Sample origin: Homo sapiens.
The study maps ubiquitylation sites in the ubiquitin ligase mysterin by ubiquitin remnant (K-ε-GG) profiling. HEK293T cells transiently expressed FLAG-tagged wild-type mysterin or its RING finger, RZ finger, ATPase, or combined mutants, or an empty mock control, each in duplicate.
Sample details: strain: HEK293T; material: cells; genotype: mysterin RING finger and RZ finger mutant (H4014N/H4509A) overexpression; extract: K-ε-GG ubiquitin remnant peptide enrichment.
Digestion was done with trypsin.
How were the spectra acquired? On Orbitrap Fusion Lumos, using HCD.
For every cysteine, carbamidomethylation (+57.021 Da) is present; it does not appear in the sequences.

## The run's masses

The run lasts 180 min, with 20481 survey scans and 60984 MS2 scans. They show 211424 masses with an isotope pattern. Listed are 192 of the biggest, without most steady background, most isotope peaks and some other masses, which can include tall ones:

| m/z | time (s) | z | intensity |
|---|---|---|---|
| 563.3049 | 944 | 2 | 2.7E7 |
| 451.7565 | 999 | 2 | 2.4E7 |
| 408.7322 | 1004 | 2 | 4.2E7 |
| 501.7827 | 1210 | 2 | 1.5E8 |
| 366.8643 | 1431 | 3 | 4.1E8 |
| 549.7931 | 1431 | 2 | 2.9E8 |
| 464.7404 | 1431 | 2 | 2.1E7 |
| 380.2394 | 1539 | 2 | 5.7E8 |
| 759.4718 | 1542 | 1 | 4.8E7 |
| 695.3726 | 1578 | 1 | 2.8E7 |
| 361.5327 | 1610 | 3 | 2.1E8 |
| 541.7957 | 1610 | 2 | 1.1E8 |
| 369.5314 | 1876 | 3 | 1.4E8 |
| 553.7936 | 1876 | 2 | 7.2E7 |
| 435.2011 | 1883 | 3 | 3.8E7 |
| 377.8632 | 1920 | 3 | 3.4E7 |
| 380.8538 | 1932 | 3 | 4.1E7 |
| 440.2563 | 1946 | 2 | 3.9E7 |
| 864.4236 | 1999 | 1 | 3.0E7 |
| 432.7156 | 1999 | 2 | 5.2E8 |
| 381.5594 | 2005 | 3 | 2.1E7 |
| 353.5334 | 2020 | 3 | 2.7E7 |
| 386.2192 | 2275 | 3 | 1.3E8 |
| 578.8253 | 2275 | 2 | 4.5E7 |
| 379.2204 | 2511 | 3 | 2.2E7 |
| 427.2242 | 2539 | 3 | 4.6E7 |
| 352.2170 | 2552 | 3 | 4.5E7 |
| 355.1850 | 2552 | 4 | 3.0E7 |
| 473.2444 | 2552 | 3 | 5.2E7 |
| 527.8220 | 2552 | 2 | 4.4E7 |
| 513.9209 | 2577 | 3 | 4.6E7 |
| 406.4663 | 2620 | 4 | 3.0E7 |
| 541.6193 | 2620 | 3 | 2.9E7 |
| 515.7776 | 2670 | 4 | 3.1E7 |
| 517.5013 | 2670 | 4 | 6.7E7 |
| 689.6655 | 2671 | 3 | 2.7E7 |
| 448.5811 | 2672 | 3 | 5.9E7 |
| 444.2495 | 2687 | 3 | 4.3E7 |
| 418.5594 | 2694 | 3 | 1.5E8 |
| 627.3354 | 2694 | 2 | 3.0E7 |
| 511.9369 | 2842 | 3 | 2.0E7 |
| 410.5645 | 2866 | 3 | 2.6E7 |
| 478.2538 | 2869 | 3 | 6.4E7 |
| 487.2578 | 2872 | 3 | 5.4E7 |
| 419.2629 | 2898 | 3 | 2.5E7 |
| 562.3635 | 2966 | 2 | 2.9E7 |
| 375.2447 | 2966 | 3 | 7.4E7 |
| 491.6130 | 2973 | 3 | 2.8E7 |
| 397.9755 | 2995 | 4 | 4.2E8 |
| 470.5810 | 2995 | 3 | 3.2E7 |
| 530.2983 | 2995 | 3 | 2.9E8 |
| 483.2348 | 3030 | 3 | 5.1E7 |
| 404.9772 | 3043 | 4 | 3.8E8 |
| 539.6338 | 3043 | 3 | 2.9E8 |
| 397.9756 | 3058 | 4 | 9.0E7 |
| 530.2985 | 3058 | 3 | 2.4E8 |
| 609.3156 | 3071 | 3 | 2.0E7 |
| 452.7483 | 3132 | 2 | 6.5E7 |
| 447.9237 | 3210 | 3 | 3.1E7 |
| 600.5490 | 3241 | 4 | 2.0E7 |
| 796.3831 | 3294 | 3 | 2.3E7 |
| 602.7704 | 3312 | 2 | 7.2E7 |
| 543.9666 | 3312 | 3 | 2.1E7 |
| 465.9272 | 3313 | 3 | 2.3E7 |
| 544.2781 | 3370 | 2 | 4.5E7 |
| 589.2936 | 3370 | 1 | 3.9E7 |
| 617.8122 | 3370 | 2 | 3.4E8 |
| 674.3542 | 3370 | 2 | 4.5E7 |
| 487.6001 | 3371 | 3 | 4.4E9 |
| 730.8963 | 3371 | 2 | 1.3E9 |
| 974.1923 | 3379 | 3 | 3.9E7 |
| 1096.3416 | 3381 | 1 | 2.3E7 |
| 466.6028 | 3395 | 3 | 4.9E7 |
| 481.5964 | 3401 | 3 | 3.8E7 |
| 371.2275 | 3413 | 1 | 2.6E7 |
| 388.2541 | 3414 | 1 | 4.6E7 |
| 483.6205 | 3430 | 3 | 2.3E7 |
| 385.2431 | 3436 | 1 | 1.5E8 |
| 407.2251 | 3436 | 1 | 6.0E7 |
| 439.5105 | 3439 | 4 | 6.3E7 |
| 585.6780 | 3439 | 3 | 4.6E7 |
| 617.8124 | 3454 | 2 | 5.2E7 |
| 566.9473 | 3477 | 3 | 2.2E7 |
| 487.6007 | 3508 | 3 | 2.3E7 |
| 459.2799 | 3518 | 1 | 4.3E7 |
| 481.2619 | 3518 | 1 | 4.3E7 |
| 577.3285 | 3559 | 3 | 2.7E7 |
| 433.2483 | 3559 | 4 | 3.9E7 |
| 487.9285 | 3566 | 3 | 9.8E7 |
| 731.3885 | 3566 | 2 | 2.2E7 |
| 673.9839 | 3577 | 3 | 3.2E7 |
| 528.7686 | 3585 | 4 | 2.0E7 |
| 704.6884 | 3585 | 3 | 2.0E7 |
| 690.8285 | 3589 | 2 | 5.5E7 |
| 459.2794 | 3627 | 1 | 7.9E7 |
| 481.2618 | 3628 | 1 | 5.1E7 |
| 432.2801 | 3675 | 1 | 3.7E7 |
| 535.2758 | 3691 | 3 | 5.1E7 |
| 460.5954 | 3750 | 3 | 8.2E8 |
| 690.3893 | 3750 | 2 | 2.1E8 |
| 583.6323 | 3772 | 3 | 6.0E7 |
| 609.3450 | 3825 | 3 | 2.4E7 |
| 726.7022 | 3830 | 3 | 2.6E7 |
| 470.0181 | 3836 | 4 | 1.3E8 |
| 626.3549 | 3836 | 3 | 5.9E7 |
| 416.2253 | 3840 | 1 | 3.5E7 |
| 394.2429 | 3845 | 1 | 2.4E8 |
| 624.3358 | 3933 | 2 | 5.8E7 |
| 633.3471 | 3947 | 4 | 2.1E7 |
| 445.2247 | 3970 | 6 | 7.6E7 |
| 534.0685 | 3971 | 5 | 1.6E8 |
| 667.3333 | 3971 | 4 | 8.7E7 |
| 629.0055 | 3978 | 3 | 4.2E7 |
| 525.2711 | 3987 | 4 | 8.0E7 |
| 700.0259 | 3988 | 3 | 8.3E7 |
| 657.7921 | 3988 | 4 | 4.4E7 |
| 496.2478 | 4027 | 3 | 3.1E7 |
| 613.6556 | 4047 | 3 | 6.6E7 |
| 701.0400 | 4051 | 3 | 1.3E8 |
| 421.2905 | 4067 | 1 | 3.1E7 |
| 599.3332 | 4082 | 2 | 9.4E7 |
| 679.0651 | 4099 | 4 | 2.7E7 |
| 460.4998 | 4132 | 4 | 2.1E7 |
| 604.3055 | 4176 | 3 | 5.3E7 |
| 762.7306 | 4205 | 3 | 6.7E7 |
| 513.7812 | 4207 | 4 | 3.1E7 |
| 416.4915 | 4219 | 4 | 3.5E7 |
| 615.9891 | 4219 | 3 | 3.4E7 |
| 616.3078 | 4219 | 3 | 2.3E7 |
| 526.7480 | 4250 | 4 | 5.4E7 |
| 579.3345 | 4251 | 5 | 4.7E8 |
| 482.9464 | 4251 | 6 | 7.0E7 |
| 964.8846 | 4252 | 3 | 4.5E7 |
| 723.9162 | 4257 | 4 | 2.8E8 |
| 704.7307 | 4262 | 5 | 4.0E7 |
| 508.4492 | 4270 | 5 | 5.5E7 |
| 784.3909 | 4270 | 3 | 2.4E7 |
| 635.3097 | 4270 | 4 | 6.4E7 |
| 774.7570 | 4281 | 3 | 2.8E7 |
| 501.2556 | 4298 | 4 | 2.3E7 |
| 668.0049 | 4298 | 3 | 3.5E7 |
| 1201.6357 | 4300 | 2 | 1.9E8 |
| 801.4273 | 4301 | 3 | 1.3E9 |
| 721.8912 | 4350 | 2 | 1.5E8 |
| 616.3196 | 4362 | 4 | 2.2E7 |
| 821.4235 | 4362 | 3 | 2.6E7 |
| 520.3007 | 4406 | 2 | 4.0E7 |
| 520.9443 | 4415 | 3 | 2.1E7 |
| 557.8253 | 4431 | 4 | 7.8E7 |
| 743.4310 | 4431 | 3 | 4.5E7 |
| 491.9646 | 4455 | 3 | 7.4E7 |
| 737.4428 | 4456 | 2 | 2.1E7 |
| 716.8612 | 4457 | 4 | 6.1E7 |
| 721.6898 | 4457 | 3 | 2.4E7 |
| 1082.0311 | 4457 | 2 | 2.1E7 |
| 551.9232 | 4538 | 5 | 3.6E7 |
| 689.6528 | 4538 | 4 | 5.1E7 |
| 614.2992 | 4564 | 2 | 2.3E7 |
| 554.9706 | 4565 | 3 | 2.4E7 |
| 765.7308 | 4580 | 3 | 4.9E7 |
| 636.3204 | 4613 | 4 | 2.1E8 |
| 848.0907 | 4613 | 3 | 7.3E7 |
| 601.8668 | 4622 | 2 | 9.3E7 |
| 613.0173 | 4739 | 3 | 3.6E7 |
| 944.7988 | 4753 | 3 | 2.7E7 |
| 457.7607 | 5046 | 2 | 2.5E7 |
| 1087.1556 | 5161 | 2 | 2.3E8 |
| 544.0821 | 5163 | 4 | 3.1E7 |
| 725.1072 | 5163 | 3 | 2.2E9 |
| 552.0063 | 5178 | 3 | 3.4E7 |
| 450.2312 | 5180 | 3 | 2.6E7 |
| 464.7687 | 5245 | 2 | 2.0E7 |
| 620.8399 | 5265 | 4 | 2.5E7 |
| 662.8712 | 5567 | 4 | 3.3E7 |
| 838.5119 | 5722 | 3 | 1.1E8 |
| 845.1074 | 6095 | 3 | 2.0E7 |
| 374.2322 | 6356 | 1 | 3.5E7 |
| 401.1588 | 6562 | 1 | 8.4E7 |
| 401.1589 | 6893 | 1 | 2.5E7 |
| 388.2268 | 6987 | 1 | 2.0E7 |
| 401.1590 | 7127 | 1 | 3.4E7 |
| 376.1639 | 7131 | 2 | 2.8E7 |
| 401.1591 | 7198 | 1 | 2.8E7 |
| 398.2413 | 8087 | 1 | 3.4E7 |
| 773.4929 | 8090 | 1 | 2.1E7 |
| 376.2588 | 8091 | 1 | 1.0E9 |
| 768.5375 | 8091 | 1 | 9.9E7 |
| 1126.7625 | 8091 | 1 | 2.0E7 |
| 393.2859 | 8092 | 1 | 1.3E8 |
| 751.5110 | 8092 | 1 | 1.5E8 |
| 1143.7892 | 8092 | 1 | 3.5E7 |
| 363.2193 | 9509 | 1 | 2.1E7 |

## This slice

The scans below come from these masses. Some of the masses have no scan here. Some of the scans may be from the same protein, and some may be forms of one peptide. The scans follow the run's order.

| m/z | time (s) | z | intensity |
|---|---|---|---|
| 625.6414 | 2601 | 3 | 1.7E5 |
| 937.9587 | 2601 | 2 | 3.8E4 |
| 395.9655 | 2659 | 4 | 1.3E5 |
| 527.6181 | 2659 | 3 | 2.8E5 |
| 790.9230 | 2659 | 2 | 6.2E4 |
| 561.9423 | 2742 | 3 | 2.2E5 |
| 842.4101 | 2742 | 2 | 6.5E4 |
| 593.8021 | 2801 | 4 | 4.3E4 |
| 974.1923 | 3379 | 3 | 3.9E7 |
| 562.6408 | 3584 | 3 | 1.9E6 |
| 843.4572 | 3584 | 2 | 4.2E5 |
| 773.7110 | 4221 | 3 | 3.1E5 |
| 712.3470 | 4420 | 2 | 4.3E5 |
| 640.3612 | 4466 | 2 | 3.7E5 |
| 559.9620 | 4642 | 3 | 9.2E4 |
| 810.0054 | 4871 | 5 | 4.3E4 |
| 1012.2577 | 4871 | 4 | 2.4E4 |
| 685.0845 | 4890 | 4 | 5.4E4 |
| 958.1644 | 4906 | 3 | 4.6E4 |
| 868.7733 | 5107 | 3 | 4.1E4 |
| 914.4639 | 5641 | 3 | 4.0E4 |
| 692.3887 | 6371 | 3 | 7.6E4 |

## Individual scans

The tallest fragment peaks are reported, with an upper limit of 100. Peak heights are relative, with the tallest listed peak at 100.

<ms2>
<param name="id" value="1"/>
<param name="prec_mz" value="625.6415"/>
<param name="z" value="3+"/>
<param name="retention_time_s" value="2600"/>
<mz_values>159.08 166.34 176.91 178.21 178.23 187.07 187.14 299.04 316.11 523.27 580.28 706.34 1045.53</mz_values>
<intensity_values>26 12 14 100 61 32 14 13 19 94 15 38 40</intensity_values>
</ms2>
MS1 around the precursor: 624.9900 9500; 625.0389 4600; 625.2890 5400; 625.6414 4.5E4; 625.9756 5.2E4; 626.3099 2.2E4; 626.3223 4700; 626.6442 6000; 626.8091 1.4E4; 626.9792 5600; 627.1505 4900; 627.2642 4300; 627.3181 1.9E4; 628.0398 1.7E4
Marked peaks: 159.08 is a2; 187.07 is b2; 316.11 is b3; 523.27 is y9^2+; 580.28 is y10^2+; 706.34 is y7; 1045.53 is y9
Top hit: GEEVTLSNPK[GG]GSQEGTK (probable)
Source protein: E3 ubiquitin-protein ligase TRIP12 (TRIP12, Q14669)

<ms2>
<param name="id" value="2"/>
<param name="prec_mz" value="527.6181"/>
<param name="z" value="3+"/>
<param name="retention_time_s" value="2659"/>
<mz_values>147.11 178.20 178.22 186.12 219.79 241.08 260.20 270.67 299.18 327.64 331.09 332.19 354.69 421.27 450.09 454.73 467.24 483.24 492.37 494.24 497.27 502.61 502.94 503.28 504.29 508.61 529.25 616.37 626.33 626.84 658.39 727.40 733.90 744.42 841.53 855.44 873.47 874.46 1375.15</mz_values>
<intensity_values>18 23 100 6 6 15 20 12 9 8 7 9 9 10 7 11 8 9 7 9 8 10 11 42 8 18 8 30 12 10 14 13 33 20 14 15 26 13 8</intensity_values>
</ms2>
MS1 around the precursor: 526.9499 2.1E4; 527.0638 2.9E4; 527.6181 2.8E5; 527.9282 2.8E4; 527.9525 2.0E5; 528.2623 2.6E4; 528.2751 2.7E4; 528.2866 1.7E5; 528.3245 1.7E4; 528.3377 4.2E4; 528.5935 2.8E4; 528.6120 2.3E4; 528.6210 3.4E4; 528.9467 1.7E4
Marked peaks: 147.11 is y1; 260.20 is y2; 354.69 is b5^2+; 467.24 is b3; 483.24 is b7^2+; 503.28 is y4; 616.37 is y5; 626.33 is y10^2+; 727.40 is y6-NH3; 744.42 is y6; 855.44 is y7-H2O; 873.47 is y7
Top hit: SK[GG]HLQEQLNELK (confident)
Source protein: Merlin (NF2, P35240)

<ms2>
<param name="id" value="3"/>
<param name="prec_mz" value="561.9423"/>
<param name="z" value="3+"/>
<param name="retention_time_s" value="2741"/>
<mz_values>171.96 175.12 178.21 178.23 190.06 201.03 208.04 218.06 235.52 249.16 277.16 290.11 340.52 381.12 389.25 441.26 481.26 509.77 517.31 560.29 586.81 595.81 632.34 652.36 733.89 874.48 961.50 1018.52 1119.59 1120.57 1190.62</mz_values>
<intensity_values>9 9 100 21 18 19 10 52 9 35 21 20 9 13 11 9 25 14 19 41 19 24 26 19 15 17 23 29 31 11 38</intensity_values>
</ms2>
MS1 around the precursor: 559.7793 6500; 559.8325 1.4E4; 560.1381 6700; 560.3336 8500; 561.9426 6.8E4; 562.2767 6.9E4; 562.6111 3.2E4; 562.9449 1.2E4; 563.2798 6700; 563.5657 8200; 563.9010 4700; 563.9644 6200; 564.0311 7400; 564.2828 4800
Marked peaks: 175.12 is y1; 190.06 is a2; 218.06 is b2; 249.16 is internal YL-CO; 277.16 is internal YL; 381.12 is b3; 389.25 is y3; 481.26 is y7^2+; 509.77 is y8^2+; 517.31 is y4; 560.29 is y9^2+; 586.81 is y10-H2O^2+; 595.81 is y10^2+; 632.34 is y5; 652.36 is y11^2+; 733.89 is y12^2+; 874.48 is y6; 961.50 is y7; 1018.52 is y8; 1119.59 is y9; 1190.62 is y10
Top hit: GCYLATGSK[GG]DQTIR (confident)
Source protein: Gem-associated protein 5 (GEMIN5, Q8TEQ6)

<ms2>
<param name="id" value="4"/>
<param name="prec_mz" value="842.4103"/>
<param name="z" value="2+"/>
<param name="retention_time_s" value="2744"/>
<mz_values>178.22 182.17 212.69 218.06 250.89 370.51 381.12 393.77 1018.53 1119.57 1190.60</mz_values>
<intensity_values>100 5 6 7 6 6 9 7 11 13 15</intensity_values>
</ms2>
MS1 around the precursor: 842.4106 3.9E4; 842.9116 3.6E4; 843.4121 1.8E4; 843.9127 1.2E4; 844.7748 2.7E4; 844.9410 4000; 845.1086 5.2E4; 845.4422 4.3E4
The same neutral mass as scan 3, in a different charge state and at about the same time. Shared peaks include that scan's b2, b3, y8, y9 and y10.
Marked peaks: 218.06 is b2; 381.12 is b3; 1018.53 is y8; 1119.57 is y9; 1190.60 is y10
Top hit: GCYLATGSK[GG]DQTIR (probable)
Source protein: Gem-associated protein 5 (GEMIN5, Q8TEQ6)

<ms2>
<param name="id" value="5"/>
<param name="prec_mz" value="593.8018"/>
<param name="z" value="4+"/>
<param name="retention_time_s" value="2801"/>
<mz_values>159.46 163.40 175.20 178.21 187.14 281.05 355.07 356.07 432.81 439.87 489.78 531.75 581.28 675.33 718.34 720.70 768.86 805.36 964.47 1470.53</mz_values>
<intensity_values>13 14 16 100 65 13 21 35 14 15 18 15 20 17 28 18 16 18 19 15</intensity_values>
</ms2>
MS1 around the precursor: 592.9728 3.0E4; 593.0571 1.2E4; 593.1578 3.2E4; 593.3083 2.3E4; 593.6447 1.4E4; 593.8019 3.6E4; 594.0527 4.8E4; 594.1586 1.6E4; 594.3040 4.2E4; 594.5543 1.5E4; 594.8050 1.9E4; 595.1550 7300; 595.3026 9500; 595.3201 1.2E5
Marked peaks: 187.14 is a2; 531.75 is y9^2+; 581.28 is y10^2+; 675.33 is y12^2+; 718.34 is y6; 805.36 is y7
Top hit: TLSGHTAK[GG]ITSVAWSPHHDGR (probable)
Source protein: Gem-associated protein 5 (GEMIN5, Q8TEQ6)

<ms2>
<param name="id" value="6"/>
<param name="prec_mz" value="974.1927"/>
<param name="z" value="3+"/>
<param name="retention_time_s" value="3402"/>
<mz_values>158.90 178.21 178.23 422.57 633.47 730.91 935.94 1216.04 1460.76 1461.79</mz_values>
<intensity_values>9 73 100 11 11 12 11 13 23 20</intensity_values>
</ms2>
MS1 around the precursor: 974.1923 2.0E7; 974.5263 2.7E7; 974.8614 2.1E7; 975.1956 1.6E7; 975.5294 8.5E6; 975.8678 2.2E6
Marked peaks: none made
Top hit: no peptide assigned

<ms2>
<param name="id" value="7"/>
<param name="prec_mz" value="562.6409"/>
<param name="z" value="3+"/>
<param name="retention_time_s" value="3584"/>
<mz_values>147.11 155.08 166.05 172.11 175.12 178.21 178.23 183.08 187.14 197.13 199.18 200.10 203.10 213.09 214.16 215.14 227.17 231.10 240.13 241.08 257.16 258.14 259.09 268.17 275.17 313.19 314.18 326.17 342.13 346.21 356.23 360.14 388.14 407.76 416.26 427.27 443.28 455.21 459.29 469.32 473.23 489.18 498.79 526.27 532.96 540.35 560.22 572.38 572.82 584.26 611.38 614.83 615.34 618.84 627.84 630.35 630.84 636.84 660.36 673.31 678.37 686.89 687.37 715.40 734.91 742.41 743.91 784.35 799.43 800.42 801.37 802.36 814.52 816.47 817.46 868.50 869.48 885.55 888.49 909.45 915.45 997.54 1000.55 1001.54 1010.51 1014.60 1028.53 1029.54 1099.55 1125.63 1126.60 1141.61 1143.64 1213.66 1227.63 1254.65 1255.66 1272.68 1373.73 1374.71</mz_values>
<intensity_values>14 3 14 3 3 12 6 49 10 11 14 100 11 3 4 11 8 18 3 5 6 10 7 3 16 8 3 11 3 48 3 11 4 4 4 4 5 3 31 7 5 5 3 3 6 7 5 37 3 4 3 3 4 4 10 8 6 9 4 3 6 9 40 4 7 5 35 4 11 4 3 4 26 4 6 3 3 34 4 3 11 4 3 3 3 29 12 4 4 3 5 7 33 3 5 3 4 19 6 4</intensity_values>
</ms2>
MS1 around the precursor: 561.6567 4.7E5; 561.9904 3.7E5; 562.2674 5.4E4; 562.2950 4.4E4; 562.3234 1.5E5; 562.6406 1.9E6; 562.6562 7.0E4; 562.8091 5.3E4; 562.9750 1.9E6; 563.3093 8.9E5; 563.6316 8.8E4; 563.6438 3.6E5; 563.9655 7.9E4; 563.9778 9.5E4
Marked peaks: 147.11 is y1; 172.11 is a2; 183.08 is b2-NH3; 187.14 is internal IT-CO; 197.13 is internal IT-H2O; 199.18 is internal LL-CO; 200.10 is b2; 203.10 is internal TE-CO; 213.09 is internal TE-H2O; 215.14 is internal IT; 227.17 is internal LL; 231.10 is internal TE; 241.08 is internal EE-H2O; 257.16 is y2-H2O; 258.14 is y2-NH3; 259.09 is internal EE; 275.17 is y2; 313.19 is b3; 314.18 is internal AK[GG]; 342.13 is internal TEE-H2O; 346.21 is y3; 360.14 is internal TEE; 388.14 is internal EEE; 407.76 is y6^2+; 427.27 is internal AK[GG]L; 443.28 is y7^2+; 459.29 is y4; 469.32 is internal K[GG]LL; 489.18 is internal TEEE; 498.79 is y8-H2O^2+; 540.35 is internal AK[GG]LL; 572.38 is y5; 627.84 is y10-H2O^2+; 636.84 is y10^2+; 678.37 is y11-H2O^2+; 687.37 is y11^2+; 734.91 is y12-H2O^2+; 743.91 is y12^2+; 799.43 is y13-NH3^2+; 801.37 is b7; 814.52 is y6; 885.55 is y7; 1014.60 is y8; 1125.63 is y9-H2O; 1126.60 is y9-NH3; 1143.64 is y9; 1227.63 is b10; 1255.66 is y10-NH3; 1272.68 is y10; 1373.73 is y11
Top hit: AQITEEEAK[GG]LLAQK (confident)
Source protein: Merlin (NF2, P35240)

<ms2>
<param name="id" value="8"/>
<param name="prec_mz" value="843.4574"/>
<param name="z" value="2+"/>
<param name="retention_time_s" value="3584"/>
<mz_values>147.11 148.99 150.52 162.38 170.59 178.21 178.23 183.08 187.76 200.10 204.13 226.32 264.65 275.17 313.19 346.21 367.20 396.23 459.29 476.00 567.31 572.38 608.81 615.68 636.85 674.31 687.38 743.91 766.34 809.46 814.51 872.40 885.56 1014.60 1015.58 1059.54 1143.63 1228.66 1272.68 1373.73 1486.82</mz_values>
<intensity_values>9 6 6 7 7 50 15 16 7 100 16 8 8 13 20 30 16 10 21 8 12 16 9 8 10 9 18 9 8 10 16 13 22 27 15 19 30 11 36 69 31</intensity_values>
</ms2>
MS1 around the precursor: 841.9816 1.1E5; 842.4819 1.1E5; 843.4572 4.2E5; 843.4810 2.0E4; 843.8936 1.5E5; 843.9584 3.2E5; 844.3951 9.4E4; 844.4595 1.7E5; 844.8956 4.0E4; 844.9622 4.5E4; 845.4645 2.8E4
Same neutral mass as scan 7, at another charge and at about the same time. Shared peaks include that scan's y7, y8, y9, y10, y10^2+, y11, y11^2+ and y12^2+.
Marked peaks: 147.11 is y1; 183.08 is b2-NH3; 200.10 is b2; 275.17 is y2; 313.19 is b3; 346.21 is y3; 396.23 is b4-H2O; 459.29 is y4; 572.38 is y5; 636.85 is y10^2+; 687.38 is y11^2+; 743.91 is y12^2+; 814.51 is y6; 872.40 is b8; 885.56 is y7; 1014.60 is y8; 1143.63 is y9; 1272.68 is y10; 1373.73 is y11; 1486.82 is y12
Top hit: AQITEEEAK[GG]LLAQK (confident)
Source protein: Merlin (NF2, P35240)

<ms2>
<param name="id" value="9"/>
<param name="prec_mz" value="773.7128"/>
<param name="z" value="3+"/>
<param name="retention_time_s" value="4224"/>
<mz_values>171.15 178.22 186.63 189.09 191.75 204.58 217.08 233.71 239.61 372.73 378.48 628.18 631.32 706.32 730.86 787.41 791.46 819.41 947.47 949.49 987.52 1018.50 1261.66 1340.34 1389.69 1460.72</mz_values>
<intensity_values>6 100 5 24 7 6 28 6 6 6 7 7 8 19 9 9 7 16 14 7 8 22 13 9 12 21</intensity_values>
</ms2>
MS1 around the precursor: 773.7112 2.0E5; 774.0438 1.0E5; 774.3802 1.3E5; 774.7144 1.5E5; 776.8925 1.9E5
Marked peaks: 189.09 is a2; 217.08 is b2; 706.32 is y6; 730.86 is y12^2+; 787.41 is y13^2+; 819.41 is y7; 947.47 is y8; 987.52 is y17^2+; 1018.50 is y9; 1389.69 is y11; 1460.72 is y12
Top hit: SEETADLLAEK[GG]AQITEEEAK (probable)
Source protein: Merlin (NF2, P35240)

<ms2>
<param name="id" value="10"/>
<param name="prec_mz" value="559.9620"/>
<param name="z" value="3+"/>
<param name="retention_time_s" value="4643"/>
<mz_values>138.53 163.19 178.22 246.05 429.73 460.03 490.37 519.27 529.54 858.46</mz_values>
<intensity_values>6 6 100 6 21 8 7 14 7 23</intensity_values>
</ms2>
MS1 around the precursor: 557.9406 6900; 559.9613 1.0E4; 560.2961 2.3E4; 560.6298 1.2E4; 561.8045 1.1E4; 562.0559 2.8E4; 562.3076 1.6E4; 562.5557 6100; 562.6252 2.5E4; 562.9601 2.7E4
Marked peaks: 429.73 is y6^2+; 519.27 is y4; 858.46 is y6
Top hit: SSFLASLNPK[GG]TWGR (possible)
Source protein: E3 ubiquitin-protein ligase TRIP12 (TRIP12, Q14669), if the peptide is right

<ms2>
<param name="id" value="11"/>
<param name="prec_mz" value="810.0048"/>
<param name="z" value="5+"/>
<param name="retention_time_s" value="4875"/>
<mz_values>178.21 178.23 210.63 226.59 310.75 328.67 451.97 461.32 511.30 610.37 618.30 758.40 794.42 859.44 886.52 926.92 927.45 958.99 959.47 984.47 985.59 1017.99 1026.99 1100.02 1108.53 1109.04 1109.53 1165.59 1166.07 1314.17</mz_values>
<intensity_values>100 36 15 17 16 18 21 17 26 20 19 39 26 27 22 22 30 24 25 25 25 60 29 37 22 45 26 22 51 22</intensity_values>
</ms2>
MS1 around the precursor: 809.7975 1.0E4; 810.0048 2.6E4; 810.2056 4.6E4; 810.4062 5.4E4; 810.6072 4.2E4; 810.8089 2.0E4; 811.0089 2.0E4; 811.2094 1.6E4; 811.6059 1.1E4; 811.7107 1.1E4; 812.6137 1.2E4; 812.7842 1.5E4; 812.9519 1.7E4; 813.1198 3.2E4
Marked peaks: 511.30 is y4; 610.37 is y5; 618.30 is b16^3+; 758.40 is y14^2+; 859.44 is y16^2+; 886.52 is y7; 926.92 is b16^2+; 959.47 is b26^3+; 985.59 is y8; 1017.99 is b18-H2O^2+; 1026.99 is b18^2+; 1100.02 is b19-NH3^2+; 1108.53 is b19^2+
Top hit: LVNTISWHHEHGSQPELSYLMASGSNNAVIYVHNLK (probable)
Source protein: Gem-associated protein 5 (GEMIN5, Q8TEQ6)

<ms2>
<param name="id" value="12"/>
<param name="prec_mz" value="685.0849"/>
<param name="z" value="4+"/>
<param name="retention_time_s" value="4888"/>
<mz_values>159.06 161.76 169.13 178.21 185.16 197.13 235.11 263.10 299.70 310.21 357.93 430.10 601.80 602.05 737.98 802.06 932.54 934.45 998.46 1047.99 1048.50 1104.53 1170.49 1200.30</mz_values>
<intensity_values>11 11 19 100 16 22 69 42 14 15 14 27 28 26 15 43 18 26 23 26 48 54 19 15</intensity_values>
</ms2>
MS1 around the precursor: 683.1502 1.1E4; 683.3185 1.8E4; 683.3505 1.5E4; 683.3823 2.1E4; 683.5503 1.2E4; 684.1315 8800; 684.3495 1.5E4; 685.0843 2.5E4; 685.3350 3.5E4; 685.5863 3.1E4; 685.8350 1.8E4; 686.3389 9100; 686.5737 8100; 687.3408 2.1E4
Marked peaks: 235.11 is a2; 263.10 is b2; 310.21 is internal PVI; 601.80 is y20^4+; 802.06 is y20^3+; 998.46 is y16^2+; 1047.99 is y17^2+; 1048.50 is y17^2+ isotope; 1104.53 is y18^2+; 1170.49 is y10
Top hit: DFAPVIVEAFK[GG]HVSSETDESCKK (likely); or DFAPVIVEAFKHVSSETDESCK[GG]K (unlikely)
The fragments leave the site open.
Source protein: Regulation of nuclear pre-mRNA domain-containing protein 1A (RPRD1A, Q96P16)

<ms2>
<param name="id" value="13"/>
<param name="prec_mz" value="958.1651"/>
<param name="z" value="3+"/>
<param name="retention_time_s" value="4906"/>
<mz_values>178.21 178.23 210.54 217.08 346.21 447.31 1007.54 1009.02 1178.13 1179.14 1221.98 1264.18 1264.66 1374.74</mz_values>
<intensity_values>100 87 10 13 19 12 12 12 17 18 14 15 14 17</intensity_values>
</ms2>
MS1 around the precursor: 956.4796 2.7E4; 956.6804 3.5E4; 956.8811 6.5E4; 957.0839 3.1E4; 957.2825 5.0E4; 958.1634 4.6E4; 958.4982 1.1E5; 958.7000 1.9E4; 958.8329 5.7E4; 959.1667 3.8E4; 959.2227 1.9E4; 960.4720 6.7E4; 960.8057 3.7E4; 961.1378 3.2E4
Marked peaks: 217.08 is b2; 346.21 is y3; 1007.54 is y17^2+; 1178.13 is y20^2+; 1264.18 is y22^2+
Top hit: SEETADLLAEK[GG]AQITEEEAKLLAQK (unlikely); or SEETADLLAEKAQITEEEAK[GG]LLAQK (unlikely)
The fragments leave the site open.
Source protein: Merlin (NF2, P35240), if the peptide is right

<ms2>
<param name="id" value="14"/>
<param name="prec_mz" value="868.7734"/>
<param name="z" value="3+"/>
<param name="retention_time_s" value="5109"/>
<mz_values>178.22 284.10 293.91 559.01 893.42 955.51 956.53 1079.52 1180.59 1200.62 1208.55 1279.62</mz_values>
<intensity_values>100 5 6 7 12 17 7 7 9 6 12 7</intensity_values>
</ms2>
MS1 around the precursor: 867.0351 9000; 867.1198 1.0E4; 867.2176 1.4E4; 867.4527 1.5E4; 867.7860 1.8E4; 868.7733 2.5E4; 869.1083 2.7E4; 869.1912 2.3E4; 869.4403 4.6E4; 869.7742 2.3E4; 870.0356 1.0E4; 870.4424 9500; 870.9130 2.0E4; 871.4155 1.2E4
Marked peaks: 893.42 is y8; 955.51 is b8; 1079.52 is y10; 1208.55 is y11; 1279.62 is y12
Top hit: TVNREELLK[GG]QAESVMQDLGSSR (possible)
Source protein: E3 ubiquitin-protein ligase TRIP12 (TRIP12, Q14669), if the peptide is right

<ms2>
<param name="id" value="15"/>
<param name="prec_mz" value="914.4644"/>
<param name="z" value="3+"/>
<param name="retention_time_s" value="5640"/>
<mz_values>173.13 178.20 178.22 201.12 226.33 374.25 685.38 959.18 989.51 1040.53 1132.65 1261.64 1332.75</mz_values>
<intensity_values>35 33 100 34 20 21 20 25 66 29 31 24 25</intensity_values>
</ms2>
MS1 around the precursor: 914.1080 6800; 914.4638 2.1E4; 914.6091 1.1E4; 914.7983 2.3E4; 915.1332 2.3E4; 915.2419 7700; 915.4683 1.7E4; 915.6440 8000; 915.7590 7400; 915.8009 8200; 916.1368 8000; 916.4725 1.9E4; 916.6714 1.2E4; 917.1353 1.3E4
Marked peaks: 173.13 is a2; 201.12 is b2; 374.25 is y3; 989.51 is y15^2+; 1132.65 is y8; 1332.75 is y10
Top hit: SIFSLDTPEQYQEAFQK[GG]LQNIK (possible)
Source protein: Gem-associated protein 5 (GEMIN5, Q8TEQ6), if the peptide is right

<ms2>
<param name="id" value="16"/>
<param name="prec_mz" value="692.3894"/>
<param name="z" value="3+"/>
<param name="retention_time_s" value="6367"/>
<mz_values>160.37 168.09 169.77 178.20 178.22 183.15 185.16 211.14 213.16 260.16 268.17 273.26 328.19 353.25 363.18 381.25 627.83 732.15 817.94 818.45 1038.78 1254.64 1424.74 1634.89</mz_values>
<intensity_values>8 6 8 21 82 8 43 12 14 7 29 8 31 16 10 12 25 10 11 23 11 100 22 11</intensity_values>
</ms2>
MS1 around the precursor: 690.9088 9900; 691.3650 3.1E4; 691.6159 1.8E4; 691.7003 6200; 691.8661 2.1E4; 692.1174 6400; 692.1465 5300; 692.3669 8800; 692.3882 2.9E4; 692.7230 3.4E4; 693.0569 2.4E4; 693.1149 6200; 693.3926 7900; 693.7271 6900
Marked peaks: 183.15 is internal LP-CO; 185.16 is a2; 211.14 is internal LP; 213.16 is b2; 268.17 is internal PLG; 328.19 is b3; 381.25 is internal LPLG; 627.83 is y8^2+; 817.94 is y12^2+; 1254.64 is y8; 1424.74 is y10; 1634.89 is y12
Top hit: LVDLPLGLPFYK[GG]WMLR (probable)
Source protein: E3 ubiquitin-protein ligase TRIP12 (TRIP12, Q14669)

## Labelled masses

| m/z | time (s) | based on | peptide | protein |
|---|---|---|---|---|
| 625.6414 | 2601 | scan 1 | GEEVTLSNPK[GG]GSQEGTK | TRIP12 |
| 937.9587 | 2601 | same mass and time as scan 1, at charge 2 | GEEVTLSNPK[GG]GSQEGTK | TRIP12 |
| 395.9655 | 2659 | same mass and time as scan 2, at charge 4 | SK[GG]HLQEQLNELK | NF2 |
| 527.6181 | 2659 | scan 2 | SK[GG]HLQEQLNELK | NF2 |
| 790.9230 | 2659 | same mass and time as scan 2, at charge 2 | SK[GG]HLQEQLNELK | NF2 |
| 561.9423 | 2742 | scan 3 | GCYLATGSK[GG]DQTIR | GEMIN5 |
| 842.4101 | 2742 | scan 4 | GCYLATGSK[GG]DQTIR | GEMIN5 |
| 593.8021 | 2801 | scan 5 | TLSGHTAK[GG]ITSVAWSPHHDGR | GEMIN5 |
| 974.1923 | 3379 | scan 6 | unknown | - |
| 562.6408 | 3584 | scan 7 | AQITEEEAK[GG]LLAQK | NF2 |
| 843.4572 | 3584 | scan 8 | AQITEEEAK[GG]LLAQK | NF2 |
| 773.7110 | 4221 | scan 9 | SEETADLLAEK[GG]AQITEEEAK | NF2 |
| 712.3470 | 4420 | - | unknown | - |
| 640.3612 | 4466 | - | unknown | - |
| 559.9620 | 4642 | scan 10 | SSFLASLNPK[GG]TWGR (uncertain) | TRIP12, if the peptide is right |
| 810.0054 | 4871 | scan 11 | LVNTISWHHEHGSQPELSYLMASGSNNAVIYVHNLK | GEMIN5 |
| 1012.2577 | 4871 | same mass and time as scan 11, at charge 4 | LVNTISWHHEHGSQPELSYLMASGSNNAVIYVHNLK | GEMIN5 |
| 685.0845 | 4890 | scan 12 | DFAPVIVEAFK[GG]HVSSETDESCKK (site uncertain) | RPRD1A |
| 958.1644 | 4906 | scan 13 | SEETADLLAEK[GG]AQITEEEAKLLAQK (only a guess) | NF2, if the peptide is right |
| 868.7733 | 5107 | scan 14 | TVNREELLK[GG]QAESVMQDLGSSR (uncertain) | TRIP12, if the peptide is right |
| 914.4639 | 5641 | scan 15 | SIFSLDTPEQYQEAFQK[GG]LQNIK (uncertain) | GEMIN5, if the peptide is right |
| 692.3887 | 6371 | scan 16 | LVDLPLGLPFYK[GG]WMLR | TRIP12 |

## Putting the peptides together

- Scans 1 and 16: 2 peptides of E3 ubiquitin-protein ligase TRIP12 (TRIP12, Q14669). These scans cover residues 1652-1668 and 1713-1728 of its 1992 residues. Scans 10 and 14 may belong here too.
- Scans 2, 7, 8 and 9: 3 peptides of Merlin (NF2, P35240). These scans cover residues 377-401 and 532-543 of its 595 residues. Scan 13 may belong here too.
- Scans 3, 4, 5 and 11: 3 peptides of Gem-associated protein 5 (GEMIN5, Q8TEQ6). These scans cover residues 239-252, 580-615 and 634-654 of its 1508 residues. Scan 15 may belong here too.